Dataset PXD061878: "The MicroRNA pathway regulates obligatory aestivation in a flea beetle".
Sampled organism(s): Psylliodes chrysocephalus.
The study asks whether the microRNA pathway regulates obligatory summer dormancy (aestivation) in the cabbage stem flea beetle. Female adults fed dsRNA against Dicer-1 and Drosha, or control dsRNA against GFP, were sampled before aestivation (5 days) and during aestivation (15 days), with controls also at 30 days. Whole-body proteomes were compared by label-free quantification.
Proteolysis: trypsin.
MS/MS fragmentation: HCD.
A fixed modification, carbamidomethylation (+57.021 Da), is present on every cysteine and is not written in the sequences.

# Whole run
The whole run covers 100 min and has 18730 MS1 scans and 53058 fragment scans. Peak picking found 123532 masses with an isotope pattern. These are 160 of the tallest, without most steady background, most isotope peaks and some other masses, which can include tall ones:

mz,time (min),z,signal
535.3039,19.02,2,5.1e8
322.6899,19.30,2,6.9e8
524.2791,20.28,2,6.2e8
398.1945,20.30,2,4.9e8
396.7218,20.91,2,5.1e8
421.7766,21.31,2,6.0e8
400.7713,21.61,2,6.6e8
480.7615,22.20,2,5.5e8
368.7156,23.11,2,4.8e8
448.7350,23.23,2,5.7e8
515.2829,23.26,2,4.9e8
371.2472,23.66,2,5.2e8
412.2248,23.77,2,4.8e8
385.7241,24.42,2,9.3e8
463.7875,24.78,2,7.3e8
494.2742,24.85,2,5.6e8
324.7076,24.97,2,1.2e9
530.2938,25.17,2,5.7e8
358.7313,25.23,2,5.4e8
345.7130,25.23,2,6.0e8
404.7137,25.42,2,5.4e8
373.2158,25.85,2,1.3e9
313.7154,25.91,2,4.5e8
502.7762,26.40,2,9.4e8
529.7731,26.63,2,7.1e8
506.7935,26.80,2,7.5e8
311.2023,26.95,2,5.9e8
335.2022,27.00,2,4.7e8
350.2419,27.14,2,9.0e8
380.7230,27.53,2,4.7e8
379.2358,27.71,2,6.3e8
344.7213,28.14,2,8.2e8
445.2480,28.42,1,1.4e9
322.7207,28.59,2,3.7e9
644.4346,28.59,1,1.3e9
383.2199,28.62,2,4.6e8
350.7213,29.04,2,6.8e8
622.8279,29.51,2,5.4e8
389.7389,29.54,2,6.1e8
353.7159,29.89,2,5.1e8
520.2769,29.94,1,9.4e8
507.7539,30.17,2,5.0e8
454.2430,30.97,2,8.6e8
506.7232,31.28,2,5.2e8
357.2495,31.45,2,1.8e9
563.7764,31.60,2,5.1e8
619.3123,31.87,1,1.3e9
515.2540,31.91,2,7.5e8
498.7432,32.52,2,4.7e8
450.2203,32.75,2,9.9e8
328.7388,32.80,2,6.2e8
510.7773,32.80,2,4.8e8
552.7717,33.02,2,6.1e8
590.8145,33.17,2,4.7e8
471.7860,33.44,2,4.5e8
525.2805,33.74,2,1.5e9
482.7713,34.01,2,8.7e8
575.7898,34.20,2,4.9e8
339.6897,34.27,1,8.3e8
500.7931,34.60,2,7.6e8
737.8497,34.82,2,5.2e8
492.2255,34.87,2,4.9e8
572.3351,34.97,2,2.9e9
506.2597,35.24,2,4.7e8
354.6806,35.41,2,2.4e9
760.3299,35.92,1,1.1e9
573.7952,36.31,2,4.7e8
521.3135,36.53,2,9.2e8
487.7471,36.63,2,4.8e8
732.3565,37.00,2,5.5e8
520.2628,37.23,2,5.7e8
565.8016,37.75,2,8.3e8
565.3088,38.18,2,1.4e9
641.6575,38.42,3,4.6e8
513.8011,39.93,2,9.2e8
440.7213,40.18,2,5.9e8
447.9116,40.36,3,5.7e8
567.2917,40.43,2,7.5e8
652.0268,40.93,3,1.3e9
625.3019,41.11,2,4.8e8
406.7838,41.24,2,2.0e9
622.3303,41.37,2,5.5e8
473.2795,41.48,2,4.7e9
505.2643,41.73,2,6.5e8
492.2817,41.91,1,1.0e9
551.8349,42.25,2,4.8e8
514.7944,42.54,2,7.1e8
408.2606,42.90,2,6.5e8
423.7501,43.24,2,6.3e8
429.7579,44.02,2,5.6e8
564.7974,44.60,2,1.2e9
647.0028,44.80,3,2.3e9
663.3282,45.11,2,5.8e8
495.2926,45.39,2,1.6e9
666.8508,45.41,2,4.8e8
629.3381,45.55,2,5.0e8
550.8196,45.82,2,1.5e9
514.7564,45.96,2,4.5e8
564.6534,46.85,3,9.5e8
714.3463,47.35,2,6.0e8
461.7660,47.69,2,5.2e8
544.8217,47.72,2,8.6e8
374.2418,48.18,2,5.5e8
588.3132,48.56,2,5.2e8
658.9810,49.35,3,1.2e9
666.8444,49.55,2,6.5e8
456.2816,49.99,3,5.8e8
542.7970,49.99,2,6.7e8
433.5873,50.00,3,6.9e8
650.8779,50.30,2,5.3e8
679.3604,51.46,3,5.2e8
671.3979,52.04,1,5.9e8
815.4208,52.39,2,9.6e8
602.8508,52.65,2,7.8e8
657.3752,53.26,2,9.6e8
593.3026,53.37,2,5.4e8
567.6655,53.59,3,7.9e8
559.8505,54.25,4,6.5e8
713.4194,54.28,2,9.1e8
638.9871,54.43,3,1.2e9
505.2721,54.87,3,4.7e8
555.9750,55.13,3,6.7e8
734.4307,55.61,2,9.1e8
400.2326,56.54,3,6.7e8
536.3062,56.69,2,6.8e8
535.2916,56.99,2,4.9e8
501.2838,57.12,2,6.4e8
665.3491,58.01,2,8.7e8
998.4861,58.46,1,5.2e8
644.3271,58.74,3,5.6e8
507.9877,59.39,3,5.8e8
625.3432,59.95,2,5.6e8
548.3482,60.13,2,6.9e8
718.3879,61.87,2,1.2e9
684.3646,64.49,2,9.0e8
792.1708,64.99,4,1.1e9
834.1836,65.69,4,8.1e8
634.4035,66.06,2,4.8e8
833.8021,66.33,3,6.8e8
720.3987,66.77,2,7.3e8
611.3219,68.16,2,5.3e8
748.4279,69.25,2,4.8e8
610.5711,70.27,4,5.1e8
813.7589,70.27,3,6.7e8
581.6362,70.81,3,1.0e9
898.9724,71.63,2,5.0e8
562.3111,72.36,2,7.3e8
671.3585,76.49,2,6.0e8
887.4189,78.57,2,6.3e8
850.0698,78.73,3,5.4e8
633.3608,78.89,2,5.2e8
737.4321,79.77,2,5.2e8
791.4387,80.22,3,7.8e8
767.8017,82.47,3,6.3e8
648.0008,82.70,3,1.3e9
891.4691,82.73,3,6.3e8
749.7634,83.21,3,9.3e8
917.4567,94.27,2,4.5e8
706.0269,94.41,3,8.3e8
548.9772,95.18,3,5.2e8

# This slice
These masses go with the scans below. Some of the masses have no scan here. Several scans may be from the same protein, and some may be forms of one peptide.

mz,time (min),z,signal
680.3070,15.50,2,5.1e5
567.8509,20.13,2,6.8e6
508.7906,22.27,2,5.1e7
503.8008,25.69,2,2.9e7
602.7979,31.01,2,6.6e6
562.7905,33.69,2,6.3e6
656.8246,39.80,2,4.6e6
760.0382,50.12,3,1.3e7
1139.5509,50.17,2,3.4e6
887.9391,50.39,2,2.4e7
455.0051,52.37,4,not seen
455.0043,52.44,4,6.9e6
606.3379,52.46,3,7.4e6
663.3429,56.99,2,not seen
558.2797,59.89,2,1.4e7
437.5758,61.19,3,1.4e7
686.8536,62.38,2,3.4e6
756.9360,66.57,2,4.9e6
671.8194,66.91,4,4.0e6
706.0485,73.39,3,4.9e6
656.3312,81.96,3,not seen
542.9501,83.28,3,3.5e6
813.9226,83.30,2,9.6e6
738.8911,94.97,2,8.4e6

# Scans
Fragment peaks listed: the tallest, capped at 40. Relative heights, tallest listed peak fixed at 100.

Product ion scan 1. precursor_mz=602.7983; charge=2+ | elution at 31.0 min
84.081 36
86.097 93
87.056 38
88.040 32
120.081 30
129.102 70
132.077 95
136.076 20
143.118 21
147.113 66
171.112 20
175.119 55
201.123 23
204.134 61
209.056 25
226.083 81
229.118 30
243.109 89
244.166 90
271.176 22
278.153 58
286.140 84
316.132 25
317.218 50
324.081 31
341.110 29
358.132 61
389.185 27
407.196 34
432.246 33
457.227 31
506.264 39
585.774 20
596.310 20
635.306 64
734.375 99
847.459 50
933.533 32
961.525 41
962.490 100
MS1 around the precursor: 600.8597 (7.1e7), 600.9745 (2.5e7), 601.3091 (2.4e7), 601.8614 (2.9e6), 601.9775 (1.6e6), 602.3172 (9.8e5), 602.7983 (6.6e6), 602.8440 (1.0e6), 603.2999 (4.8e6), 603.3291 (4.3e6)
Peak annotations: y1 +K 147.113 | y2 +M 278.153 | y3 +E 407.196 | y4 +V 506.264 | y5 +E 635.306 | y6 +V 734.375 | y7 +I 847.459 | y8 +D 962.490 | b2 +NQ 243.109 | b3 +D 358.132 | y1-H2O 129.102 | y3-H2O 389.185 | b2-NH3 226.083 | b3-NH3 341.110 | a1 87.056 | internal DI-CO 201.123 | internal DI 229.118 | internal DIVE 457.227 | Imm-K-NH3 84.081 | Imm-L/I 86.097 | Imm-D 88.040
First choice: NQDIVEVEMK, firm
From: Cytochrome P450 (PSYICH_LOCUS13321, A0A9P0DC31)

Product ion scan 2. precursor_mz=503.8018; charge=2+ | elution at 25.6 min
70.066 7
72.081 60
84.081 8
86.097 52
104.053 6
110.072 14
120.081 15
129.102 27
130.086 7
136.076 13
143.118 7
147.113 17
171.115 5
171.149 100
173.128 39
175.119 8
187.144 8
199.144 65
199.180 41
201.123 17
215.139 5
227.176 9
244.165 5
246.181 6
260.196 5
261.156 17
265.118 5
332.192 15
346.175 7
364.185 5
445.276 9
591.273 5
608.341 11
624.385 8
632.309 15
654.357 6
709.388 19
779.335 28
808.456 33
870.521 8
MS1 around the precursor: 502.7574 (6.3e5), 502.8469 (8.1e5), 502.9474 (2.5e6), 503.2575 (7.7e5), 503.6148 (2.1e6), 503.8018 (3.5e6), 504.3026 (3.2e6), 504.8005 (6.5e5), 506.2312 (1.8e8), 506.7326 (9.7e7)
Peak annotations: y1 +K 147.113 | y2 +N 261.156 | y3 +A 332.192 | y4 +I 445.276 | y5 +Y 608.341 | y6 +T 709.388 | y7 +V 808.456 | b2 +VV 199.144 | y1-H2O 129.102 | y1-NH3 130.086 | a2 171.149 | internal VT-CO 173.128 | internal VT 201.123 | internal TY 265.118 | internal VTY-H2O 346.175 | internal VTY 364.185 | Imm-V 72.081 | Imm-K-NH3 84.081 | Imm-L/I 86.097 | Imm-Y 136.076
First choice: VVVTYIANK, firm
From: Uncharacterized protein (PSYICH_LOCUS5610, A0A9P0CM35)

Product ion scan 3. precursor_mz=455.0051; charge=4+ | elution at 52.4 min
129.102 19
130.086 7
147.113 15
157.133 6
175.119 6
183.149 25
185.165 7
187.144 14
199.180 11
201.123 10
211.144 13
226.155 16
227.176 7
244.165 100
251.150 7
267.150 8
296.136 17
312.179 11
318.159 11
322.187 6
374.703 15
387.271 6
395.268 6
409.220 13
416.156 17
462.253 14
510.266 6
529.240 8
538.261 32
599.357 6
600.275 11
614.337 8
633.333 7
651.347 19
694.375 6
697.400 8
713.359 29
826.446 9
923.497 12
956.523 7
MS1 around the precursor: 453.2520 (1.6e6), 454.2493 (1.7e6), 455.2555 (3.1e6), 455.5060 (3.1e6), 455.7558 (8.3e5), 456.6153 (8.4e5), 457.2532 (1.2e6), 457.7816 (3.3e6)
Peak annotations: y1 +K 147.113 | y2 +P 244.165 | y8 956.523 | b3 +GTH 296.136 | b4 +L 409.220 | b5 +E 538.261 | b6 +L 651.347 | b7++ +P 374.703 | y1-H2O 129.102 | y1-NH3 130.086 | y2-H2O 226.155 | b6-H2O 633.333 | a5 510.266 | internal LP-CO 183.149 | internal IL-CO 199.180 | internal LP 211.144 | internal IL 227.176 | internal HL 251.150 | internal ALH 322.187 | internal PILA 395.268 | internal HYD 416.156 | internal LHYD 529.240
First choice: GTHLELPILALHYDPK, firm
From: Cytochrome P450 (PSYICH_LOCUS13321, A0A9P0DC31)

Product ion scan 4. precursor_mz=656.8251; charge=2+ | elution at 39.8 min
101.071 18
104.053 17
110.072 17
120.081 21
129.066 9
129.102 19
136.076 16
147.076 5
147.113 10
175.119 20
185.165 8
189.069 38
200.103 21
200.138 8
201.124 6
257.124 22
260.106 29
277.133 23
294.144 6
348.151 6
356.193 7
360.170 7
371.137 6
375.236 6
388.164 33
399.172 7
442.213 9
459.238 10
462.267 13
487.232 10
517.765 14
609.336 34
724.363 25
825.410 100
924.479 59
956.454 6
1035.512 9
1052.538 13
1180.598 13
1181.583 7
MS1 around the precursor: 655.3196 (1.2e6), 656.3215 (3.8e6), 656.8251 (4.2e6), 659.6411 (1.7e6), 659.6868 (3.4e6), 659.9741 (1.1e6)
Peak annotations: y1 +R 175.119 | y3 +SL 375.236 | y4 +S 462.267 | y5 +F 609.336 | y6 +D 724.363 | y7 +T 825.410 | y8 +V 924.479 | y9 +Q 1052.538 | y11 +GA 1180.598 | b2 +MG 189.069 | b3 +A 260.106 | b4 +Q 388.164 | b5 +V 487.232 | y9-NH3 1035.512 | y9-H2O++ 517.765 | b4-NH3 371.137 | a4 360.170 | a5 459.238 | internal GA 129.066 | internal AQ 200.103 | internal VT 201.124 | internal GAQ 257.124 | internal GAQV 356.193 | Imm-Q 101.071 | Imm-M 104.053 | Imm-F 120.081
First choice: MGAQVTDFSSLR as its M+1 isotope, firm
From: Cytochrome P450 (PSYICH_LOCUS13321, A0A9P0DC31)

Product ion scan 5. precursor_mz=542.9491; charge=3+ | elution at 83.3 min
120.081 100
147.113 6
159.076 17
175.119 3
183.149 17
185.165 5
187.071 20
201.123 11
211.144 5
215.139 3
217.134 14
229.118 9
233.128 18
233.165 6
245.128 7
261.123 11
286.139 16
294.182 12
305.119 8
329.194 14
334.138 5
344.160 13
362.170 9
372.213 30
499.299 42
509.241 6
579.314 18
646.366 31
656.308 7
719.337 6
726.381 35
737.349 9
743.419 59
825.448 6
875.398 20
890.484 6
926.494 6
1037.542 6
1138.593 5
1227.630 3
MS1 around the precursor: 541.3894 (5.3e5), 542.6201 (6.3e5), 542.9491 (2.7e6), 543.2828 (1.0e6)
Peak annotations: y1 +R 175.119 | y3 +GP 329.194 | y5 +GL 499.299 | y6 +F 646.366 | y7 +P 743.419 | y7++ 372.213 | y8 +F 890.484 | y9 +F 1037.542 | y10 +T 1138.593 | b2 +ID 229.118 | b6 737.349 | b6-H2O 719.337 | a2 201.123 | internal FP-CO 217.134 | internal PY-CO 233.128 | internal FP 245.128 | internal PY 261.123 | internal PYT-H2O 344.160 | internal PYT 362.170 | internal PYTF 509.241 | internal PYTFF 656.308 | Imm-F 120.081
First choice: IDPYTFFPFGLGPR, firm
From: Cytochrome P450 (PSYICH_LOCUS13321, A0A9P0DC31)

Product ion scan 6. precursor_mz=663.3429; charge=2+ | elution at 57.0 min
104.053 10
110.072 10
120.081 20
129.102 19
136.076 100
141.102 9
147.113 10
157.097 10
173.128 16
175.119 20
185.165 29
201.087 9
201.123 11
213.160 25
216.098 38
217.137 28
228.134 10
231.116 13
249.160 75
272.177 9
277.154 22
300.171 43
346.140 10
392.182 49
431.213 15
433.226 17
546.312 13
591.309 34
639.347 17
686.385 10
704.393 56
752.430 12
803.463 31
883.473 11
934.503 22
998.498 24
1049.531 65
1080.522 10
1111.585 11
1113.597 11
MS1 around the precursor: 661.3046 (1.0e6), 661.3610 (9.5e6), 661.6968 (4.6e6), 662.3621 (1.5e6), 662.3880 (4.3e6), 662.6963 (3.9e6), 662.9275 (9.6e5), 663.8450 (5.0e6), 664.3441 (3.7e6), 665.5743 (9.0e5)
Peak annotations: y1 +R 175.119 | y5 591.309 | y6 +I 704.393 | y7 +V 803.463 | y8 +M 934.503 | y9 +D 1049.531 | b2 +YL 277.154 | b3 +D 392.182 | y6-H2O 686.385 | a2 249.160 | internal IS-CO 173.128 | internal VI-CO 185.165 | internal IS 201.123 | internal VI 213.160 | internal MV 231.116 | internal DMV 346.140 | Imm-M 104.053 | Imm-Y 136.076
First choice: YLDMVISESLR, firm
From: Cytochrome P450 (PSYICH_LOCUS13321, A0A9P0DC31)
Likely interfering peptide: TNIDMILSYTR (2+, m/z 663.84): b2 216.098 | y5 639.347 | y6 752.430 | y7 883.473 | y8 998.498 | y9 1111.585

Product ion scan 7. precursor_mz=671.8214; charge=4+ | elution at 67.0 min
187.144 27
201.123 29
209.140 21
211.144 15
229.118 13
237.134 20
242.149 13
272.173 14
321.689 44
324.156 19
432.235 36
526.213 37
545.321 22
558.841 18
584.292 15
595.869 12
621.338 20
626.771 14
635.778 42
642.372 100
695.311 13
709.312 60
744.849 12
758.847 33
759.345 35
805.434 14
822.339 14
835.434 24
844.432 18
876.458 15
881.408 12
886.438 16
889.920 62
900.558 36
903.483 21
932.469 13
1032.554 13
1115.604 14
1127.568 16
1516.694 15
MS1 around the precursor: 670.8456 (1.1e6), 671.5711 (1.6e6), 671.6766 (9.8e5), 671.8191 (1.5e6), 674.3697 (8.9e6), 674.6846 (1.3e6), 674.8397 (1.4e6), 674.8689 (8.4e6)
Peak annotations: y3 +WAR 432.235 | y4 +L 545.321 | y5 +P 642.372 | y5++ 321.689 | y7 +SD 844.432 | y10++ +PPE 584.292 | b10++ 635.778 | b11++ +F 709.312 | b12 +V 1516.694 | b12++ 758.847 | b10-H2O++ 626.771 | internal PL 211.144 | internal IQ 242.149 | internal PPE 324.156 | internal PPESD 526.213 | b12++ 13C 759.345
First choice: EFDHFTDHIQFVPPESDPLWAR as its M+1 isotope, good
From: Cytochrome P450 (PSYICH_LOCUS13321, A0A9P0DC31)

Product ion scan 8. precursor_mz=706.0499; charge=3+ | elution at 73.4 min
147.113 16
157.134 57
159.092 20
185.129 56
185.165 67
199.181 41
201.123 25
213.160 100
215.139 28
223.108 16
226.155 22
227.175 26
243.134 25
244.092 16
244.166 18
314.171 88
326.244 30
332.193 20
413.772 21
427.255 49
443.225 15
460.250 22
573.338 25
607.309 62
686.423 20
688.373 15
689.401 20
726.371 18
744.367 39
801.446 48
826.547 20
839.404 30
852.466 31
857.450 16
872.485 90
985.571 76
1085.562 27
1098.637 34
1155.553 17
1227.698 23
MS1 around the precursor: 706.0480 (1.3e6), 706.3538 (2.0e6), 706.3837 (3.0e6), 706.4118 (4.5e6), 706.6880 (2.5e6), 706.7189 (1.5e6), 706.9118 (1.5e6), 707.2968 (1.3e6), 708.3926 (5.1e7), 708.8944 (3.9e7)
Peak annotations: y1 +K 147.113 | y5 607.309 | y6 +H 744.367 | y7 +I 857.450 | y9 +DL 1085.562 | y14++ 839.404 | b2 +VL 213.160 | b3 +I 326.244 | a2 185.165
First choice: VLILSYNDLDLIHPDTFK, good
From: Uncharacterized protein (PSYICH_LOCUS12473, A0A9P0D4A8)

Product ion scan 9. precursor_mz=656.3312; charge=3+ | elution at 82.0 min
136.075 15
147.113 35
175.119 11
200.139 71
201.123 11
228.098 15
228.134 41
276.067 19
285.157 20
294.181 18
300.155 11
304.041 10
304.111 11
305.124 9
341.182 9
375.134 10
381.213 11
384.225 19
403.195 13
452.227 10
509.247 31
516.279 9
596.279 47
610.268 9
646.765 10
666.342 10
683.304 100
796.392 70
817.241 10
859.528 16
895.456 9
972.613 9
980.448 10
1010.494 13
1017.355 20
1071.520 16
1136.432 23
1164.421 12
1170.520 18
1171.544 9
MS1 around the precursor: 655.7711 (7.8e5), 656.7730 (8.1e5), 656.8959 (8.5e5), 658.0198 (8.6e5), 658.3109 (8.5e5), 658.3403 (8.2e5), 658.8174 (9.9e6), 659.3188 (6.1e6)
Peak annotations: none made
First choice: unassigned

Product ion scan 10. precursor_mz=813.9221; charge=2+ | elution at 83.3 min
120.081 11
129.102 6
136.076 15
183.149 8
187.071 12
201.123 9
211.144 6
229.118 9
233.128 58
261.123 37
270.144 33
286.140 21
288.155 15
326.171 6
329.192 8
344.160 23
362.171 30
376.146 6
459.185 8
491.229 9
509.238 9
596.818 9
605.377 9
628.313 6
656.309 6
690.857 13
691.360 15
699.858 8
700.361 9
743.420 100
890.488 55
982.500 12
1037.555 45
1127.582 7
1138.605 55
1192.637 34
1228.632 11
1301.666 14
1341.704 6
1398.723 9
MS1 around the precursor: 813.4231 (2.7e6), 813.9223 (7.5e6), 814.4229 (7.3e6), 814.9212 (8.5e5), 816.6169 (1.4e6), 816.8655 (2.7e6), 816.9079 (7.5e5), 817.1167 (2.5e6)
The same neutral mass as scan 5, at another charge and at about the same time. Shared peaks include scan 5's b2, y3, y7, y8, y9 and y10.
Peak annotations: y3 +GPR 329.192 | y7 743.420 | y8 +F 890.488 | y9 +F 1037.555 | y10 +T 1138.605 | y11 +Y 1301.666 | y12 +P 1398.723 | y12++ 699.858 | b2 +ID 229.118 | b3 +P 326.171 | y12-H2O++ 690.857 | a2 201.123 | internal PY-CO 233.128 | internal PY 261.123 | internal PYT-H2O 344.160 | internal PYT 362.171 | internal PYTF 509.238 | internal PYTFF 656.309 | Imm-F 120.081 | Imm-Y 136.076 | y12-H2O++ 13C 691.360 | y12++ 13C 700.361
First choice: IDPYTFFPFGLGPR, firm
From: Cytochrome P450 (PSYICH_LOCUS13321, A0A9P0DC31)

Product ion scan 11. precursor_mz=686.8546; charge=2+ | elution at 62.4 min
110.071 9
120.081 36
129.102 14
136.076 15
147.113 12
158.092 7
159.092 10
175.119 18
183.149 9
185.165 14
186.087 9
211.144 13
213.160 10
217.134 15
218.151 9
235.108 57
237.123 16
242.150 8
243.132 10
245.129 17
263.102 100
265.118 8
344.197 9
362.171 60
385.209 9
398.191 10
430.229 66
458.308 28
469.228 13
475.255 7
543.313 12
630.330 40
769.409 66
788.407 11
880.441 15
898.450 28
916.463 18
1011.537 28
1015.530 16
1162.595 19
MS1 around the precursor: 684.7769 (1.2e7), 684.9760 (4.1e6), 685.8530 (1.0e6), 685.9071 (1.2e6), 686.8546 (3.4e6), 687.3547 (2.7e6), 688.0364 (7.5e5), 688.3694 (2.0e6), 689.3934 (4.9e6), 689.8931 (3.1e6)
Peak annotations: y1 +K 147.113 | y4 +PGE 430.229 | y5 +L 543.313 | y7 +PE 769.409 | y7++ 385.209 | y8 +E 898.450 | y9 +I 1011.537 | b2 +DF 263.102 | b3 +V 362.171 | b4 +I 475.255 | y1-H2O 129.102 | y8-H2O 880.441 | a2 235.108 | internal LP-CO 183.149 | internal VI-CO 185.165 | internal LP 211.144 | internal VI 213.160 | internal IE 243.132 | internal IEPE 469.228 | Imm-F 120.081
First choice: DFVIEPELPGEK, firm
From: Cytochrome P450 (PSYICH_LOCUS13321, A0A9P0DC31)

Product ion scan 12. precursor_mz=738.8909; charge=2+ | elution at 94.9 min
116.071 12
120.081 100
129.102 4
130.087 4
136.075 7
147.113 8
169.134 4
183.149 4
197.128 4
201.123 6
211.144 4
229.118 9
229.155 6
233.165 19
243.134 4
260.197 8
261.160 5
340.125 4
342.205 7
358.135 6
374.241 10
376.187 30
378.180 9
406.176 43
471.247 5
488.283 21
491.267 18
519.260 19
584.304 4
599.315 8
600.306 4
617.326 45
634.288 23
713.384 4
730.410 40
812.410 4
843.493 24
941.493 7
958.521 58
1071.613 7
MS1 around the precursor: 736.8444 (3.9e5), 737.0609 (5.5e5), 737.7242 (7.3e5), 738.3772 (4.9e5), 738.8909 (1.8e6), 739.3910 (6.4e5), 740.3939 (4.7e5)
Peak annotations: y1 +K 147.113 | y2 +L 260.197 | y3 +N 374.241 | y4 +N 488.283 | y5 +E 617.326 | y6 +I 730.410 | y7 +L 843.493 | y8 +D 958.521 | y9 +I 1071.613 | b3 +[Gln->pyro-Glu]-QFF 406.176 | b4 +I 519.260 | b5 +D 634.288 | y1-H2O 129.102 | y1-NH3 130.087 | y5-H2O 599.315 | y6-NH3 713.384 | y8-NH3 941.493 | a3 378.180 | a4 491.267 | internal ID-CO 201.123 | internal ID 229.118 | internal FI-CO 233.165 | internal IE 243.134 | internal FI 261.160 | internal ENN-H2O 340.125 | internal IDL 342.205 | internal ENN 358.135 | internal FID 376.187 | internal DLIE 471.247 | Imm-F 120.081
First choice: [Gln->pyro-Glu]-QFFIDLIENNLK, firm
From: Cytochrome P450 (PSYICH_LOCUS13321, A0A9P0DC31)

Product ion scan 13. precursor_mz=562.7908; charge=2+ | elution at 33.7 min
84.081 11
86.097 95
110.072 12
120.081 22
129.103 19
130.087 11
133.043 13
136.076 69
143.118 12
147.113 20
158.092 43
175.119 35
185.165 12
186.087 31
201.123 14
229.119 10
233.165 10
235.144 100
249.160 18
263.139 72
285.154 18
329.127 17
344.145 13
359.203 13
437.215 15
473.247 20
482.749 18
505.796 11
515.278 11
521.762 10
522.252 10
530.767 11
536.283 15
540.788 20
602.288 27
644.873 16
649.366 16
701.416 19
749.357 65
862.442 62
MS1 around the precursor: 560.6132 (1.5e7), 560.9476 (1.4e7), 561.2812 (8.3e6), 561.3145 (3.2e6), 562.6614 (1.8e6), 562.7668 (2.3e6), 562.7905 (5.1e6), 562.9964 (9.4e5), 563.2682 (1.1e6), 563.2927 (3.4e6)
Peak annotations: y1 +R 175.119 | y3 +PS 359.203 | y4 +N 473.247 | y5 +E 602.288 | y6 +F 749.357 | y7 +I 862.442 | b2 +VY 263.139 | y1-NH3 158.092 | a2 235.144 | Imm-L/I 86.097 | Imm-F 120.081 | Imm-Y 136.076
First choice: VYIFENPSR, firm
From: Cytochrome P450 (PSYICH_LOCUS13321, A0A9P0DC31)

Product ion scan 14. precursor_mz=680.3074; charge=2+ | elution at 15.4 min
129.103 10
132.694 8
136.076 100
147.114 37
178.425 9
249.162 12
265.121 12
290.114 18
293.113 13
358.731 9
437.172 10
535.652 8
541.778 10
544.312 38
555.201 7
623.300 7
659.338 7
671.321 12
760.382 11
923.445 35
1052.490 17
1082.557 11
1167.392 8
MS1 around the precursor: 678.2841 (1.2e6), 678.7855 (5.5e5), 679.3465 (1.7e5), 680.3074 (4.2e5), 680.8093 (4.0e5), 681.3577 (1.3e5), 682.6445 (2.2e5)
Peak annotations: y1 +K 147.114 | y5 544.312 | y6 +D 659.338 | y7 +T 760.382 | y8 +Y 923.445 | y9 +E 1052.490 | b4 437.172 | y1-H2O 129.103 | b3-H2O 290.114 | internal YT 265.121 | internal YE 293.113 | Imm-Y 136.076
First choice: GSYEYTDPDGKK, firm
From: Uncharacterized protein (PSYICH_LOCUS5610, A0A9P0CM35)

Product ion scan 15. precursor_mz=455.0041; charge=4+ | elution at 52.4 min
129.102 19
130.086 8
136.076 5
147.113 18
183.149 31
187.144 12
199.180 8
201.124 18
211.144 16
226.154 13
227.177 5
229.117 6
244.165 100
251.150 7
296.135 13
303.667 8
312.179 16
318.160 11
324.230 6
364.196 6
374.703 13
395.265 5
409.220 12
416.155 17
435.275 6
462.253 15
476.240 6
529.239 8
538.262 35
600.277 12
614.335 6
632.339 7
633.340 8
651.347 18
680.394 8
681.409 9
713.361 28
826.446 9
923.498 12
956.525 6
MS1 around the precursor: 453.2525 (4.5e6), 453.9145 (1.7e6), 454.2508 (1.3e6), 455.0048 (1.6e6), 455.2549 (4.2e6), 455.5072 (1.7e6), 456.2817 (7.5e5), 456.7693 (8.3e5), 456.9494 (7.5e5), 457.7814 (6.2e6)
The same precursor as scan 3 and at about the same time. Shared peaks include that scan's b3, b4, b5, b6, b7++, y1, y2 and y8.
Peak annotations: y1 +K 147.113 | y2 +P 244.165 | y8 956.525 | b3 +GTH 296.135 | b4 +L 409.220 | b5 +E 538.262 | b6 +L 651.347 | b7++ +P 374.703 | y1-H2O 129.102 | y1-NH3 130.086 | y2-H2O 226.154 | b6-H2O 633.340 | internal LP-CO 183.149 | internal IL-CO 199.180 | internal LP 211.144 | internal IL 227.177 | internal HL 251.150 | internal LPI 324.230 | internal PILA 395.265 | internal HYD 416.155 | internal LHYD 529.239 | Imm-Y 136.076
First choice: GTHLELPILALHYDPK, firm
From: Cytochrome P450 (PSYICH_LOCUS13321, A0A9P0DC31)

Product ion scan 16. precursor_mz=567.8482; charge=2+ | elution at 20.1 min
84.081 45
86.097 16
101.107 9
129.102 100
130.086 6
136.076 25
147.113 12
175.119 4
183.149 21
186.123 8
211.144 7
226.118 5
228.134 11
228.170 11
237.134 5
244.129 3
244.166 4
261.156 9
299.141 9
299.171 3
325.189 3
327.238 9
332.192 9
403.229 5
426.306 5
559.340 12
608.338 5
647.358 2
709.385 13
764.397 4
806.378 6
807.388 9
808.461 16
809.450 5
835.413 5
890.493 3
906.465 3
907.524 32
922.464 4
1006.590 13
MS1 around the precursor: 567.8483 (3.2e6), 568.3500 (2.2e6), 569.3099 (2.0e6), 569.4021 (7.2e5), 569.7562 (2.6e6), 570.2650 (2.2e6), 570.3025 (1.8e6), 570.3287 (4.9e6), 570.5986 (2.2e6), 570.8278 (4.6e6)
Relative to scan 2, the neutral mass is about 128.09 Da heavier. Recurring here: that scan's y1, y2, y3, y5, y6 and y7. Shifted by that mass: that scan's b2 to 327.238 (b3 here).
Peak annotations: y1 +K 147.113 | y2 +N 261.156 | y3 +A 332.192 | y5 +YI 608.338 | y6 +T 709.385 | y7 +V 808.461 | y8 +V 907.524 | y9 +V 1006.590 | b2 +KV 228.170 | b3 +V 327.238 | b4 +V 426.306 | y1-H2O 129.102 | y1-NH3 130.086 | y2-NH3 244.129 | y8-NH3 890.493 | b2-NH3 211.144 | a1 101.107 | precursor-NH3++ 559.340 | internal IAN 299.171 | Imm-K-NH3 84.081 | Imm-L/I 86.097 | Imm-Y 136.076
First choice: KVVVTYIANK, firm
From: Uncharacterized protein (PSYICH_LOCUS5610, A0A9P0CM35)

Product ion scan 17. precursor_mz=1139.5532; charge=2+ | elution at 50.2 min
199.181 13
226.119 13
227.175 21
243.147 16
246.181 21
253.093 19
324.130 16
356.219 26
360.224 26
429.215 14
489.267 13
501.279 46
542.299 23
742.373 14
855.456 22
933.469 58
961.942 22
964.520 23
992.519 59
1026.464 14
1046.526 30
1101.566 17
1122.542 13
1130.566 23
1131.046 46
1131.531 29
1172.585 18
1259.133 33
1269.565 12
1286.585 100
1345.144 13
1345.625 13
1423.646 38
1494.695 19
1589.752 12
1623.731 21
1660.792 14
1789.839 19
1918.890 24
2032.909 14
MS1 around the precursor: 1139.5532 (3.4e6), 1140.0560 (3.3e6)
Peak annotations: y2 +KV 246.181 | y3 +N 360.224 | y4 +E 489.267 | y11 1286.585 | y12 +H 1423.646 | y13 +A 1494.695 | y14 +E 1623.731 | y16++ +WL 961.942 | y17++ +E 1026.464 | b2 +LL 227.175 | b3 +E 356.219 | b4 +W 542.299 | b7 +LEA 855.456 | b8 +H 992.519 | b13 1589.752 | b14 +A 1660.792 | b15 +E 1789.839 | b16 +E 1918.890 | b17 +N 2032.909 | y11-NH3 1269.565 | a2 199.181 | a8 964.520 | precursor-NH3++ 1131.046 | internal NK 243.147 | internal LEW 429.215
First choice: LLEWLEAHPEENQAEENKV, firm
From: Uncharacterized protein (PSYICH_LOCUS5610, A0A9P0CM35)

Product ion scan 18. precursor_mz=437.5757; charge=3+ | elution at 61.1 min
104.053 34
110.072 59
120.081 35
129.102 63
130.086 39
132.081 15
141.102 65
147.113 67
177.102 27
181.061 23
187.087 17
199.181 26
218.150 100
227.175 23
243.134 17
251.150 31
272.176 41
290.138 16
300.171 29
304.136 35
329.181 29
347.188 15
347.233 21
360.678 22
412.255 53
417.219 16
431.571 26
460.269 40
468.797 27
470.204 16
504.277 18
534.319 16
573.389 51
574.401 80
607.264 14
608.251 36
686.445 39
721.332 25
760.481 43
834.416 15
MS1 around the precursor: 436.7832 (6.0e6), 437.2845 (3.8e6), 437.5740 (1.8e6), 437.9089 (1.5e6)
Peak annotations: y1 +K 147.113 | y2 +A 218.150 | y6 686.445 | y7++ +H 412.255 | y8++ +L 468.797 | y9++ +M 534.319 | y1-H2O 129.102 | y1-NH3 130.086 | y3-H2O 329.181 | b4-H2O 470.204 | b5-H2O 607.264 | b5-NH3 608.251 | b5-H2O++ 304.136 | b6-NH3 721.332 | b6-H2O++ 360.678 | b7-NH3 834.416 | b7-H2O++ 417.219 | precursor-H2O+++ 431.571 | internal LL-CO 199.181 | internal LL 227.175 | internal LE 243.134 | internal LH 251.150 | Imm-M 104.053 | Imm-H 110.072
First choice: QDMLHLLLEAK, firm
From: Cytochrome P450 (PSYICH_LOCUS13321, A0A9P0DC31)

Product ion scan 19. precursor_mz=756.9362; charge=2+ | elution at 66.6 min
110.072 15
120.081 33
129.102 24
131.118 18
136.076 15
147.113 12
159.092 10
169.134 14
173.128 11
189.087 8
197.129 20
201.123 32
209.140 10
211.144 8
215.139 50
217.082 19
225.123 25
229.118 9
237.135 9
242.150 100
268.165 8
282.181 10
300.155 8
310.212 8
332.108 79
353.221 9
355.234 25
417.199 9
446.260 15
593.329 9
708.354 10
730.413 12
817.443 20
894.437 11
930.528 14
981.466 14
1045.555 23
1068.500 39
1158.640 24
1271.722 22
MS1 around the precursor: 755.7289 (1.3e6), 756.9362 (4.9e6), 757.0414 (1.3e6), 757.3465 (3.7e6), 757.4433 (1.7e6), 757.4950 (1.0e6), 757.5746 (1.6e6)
Peak annotations: y1 +K 147.113 | y4 +GIE 446.260 | y7 +GNI 730.413 | y8 +S 817.443 | y9 +L 930.528 | y10 +D 1045.555 | y11 +L 1158.640 | y12 +I 1271.722 | b2 +LQ 242.150 | b3 +I 355.234 | y1-H2O 129.102 | b2-NH3 225.123 | internal GIE 300.155
First choice: LQILDLSGNIGIEK, firm
From: Uncharacterized protein (PSYICH_LOCUS12473, A0A9P0D4A8)

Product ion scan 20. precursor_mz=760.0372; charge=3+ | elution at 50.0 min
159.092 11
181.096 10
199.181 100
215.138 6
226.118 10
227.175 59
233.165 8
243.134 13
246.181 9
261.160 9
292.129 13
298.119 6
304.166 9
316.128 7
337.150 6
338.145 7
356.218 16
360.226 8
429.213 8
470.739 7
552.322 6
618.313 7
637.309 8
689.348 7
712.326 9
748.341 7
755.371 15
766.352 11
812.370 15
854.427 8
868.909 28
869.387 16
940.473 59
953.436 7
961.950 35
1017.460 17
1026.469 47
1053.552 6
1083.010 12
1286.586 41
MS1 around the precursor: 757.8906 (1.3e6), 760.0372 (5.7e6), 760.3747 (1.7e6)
Same neutral mass as scan 17, at another charge and at about the same time. The peaks in common include scan 17's b2, b3, y2, y3, y11, y16++ and y17++.
Peak annotations: y2 +KV 246.181 | y3 +N 360.226 | y5 +EE 618.313 | y6 +A 689.348 | y11 1286.586 | y12++ +H 712.326 | y14++ +EA 812.370 | y15++ +L 868.909 | y16++ +W 961.950 | y17++ +E 1026.469 | y18++ +L 1083.010 | b2 +LL 227.175 | b3 +E 356.218 | y16-NH3++ 953.436 | y17-H2O++ 1017.460 | a2 199.181 | internal LE-CO 215.138 | internal LE 243.134 | internal EW-H2O 298.119 | internal EW 316.128 | internal EAH 338.145 | internal LEW 429.213 | Imm-W 159.092
First choice: LLEWLEAHPEENQAEENKV, firm
From: Uncharacterized protein (PSYICH_LOCUS5610, A0A9P0CM35)

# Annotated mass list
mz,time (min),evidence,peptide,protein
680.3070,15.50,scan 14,GSYEYTDPDGKK,Uncharacterized protein (A0A9P0CM35)
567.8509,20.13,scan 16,KVVVTYIANK,Uncharacterized protein (A0A9P0CM35)
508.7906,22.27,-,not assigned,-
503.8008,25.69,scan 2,VVVTYIANK,Uncharacterized protein (A0A9P0CM35)
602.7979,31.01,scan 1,NQDIVEVEMK,Cytochrome P450 (A0A9P0DC31)
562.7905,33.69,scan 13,VYIFENPSR,Cytochrome P450 (A0A9P0DC31)
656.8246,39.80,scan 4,MGAQVTDFSSLR as its M+1 isotope,Cytochrome P450 (A0A9P0DC31)
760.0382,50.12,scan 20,LLEWLEAHPEENQAEENKV,Uncharacterized protein (A0A9P0CM35)
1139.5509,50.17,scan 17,LLEWLEAHPEENQAEENKV,Uncharacterized protein (A0A9P0CM35)
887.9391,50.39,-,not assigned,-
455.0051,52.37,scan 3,GTHLELPILALHYDPK,Cytochrome P450 (A0A9P0DC31)
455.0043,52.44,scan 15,GTHLELPILALHYDPK,Cytochrome P450 (A0A9P0DC31)
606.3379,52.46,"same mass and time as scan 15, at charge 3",GTHLELPILALHYDPK,Cytochrome P450 (A0A9P0DC31)
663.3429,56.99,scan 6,YLDMVISESLR,Cytochrome P450 (A0A9P0DC31)
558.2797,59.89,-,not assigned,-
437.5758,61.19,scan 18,QDMLHLLLEAK,Cytochrome P450 (A0A9P0DC31)
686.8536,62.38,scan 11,DFVIEPELPGEK,Cytochrome P450 (A0A9P0DC31)
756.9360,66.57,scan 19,LQILDLSGNIGIEK,Uncharacterized protein (A0A9P0D4A8)
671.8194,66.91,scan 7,EFDHFTDHIQFVPPESDPLWAR as its M+1 isotope,Cytochrome P450 (A0A9P0DC31)
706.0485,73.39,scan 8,VLILSYNDLDLIHPDTFK,Uncharacterized protein (A0A9P0D4A8)
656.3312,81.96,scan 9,not assigned,-
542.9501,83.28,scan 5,IDPYTFFPFGLGPR,Cytochrome P450 (A0A9P0DC31)
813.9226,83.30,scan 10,IDPYTFFPFGLGPR,Cytochrome P450 (A0A9P0DC31)
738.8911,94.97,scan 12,[Gln->pyro-Glu]-QFFIDLIENNLK,Cytochrome P450 (A0A9P0DC31)

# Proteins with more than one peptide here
- Scans 1, 3, 4, 5, 6, 7, 10, 11, 12, 13, 15 and 18: 10 peptides of Cytochrome P450 (PSYICH_LOCUS13321, A0A9P0DC31). These scans cover residues 96-117, 165-174, 207-218, 238-258, 268-278, 355-365, 380-391, 398-413 and 434-447 of its 506 residues.
- Scans 2, 14, 16, 17 and 20: 4 peptides of Uncharacterized protein (PSYICH_LOCUS5610, A0A9P0CM35). These scans cover residues 77-97 and 255-273 of its 274 residues.
- Scans 8 and 19: 2 peptides of Uncharacterized protein (PSYICH_LOCUS12473, A0A9P0D4A8). These scans cover residues 121-138 and 227-240 of its 490 residues.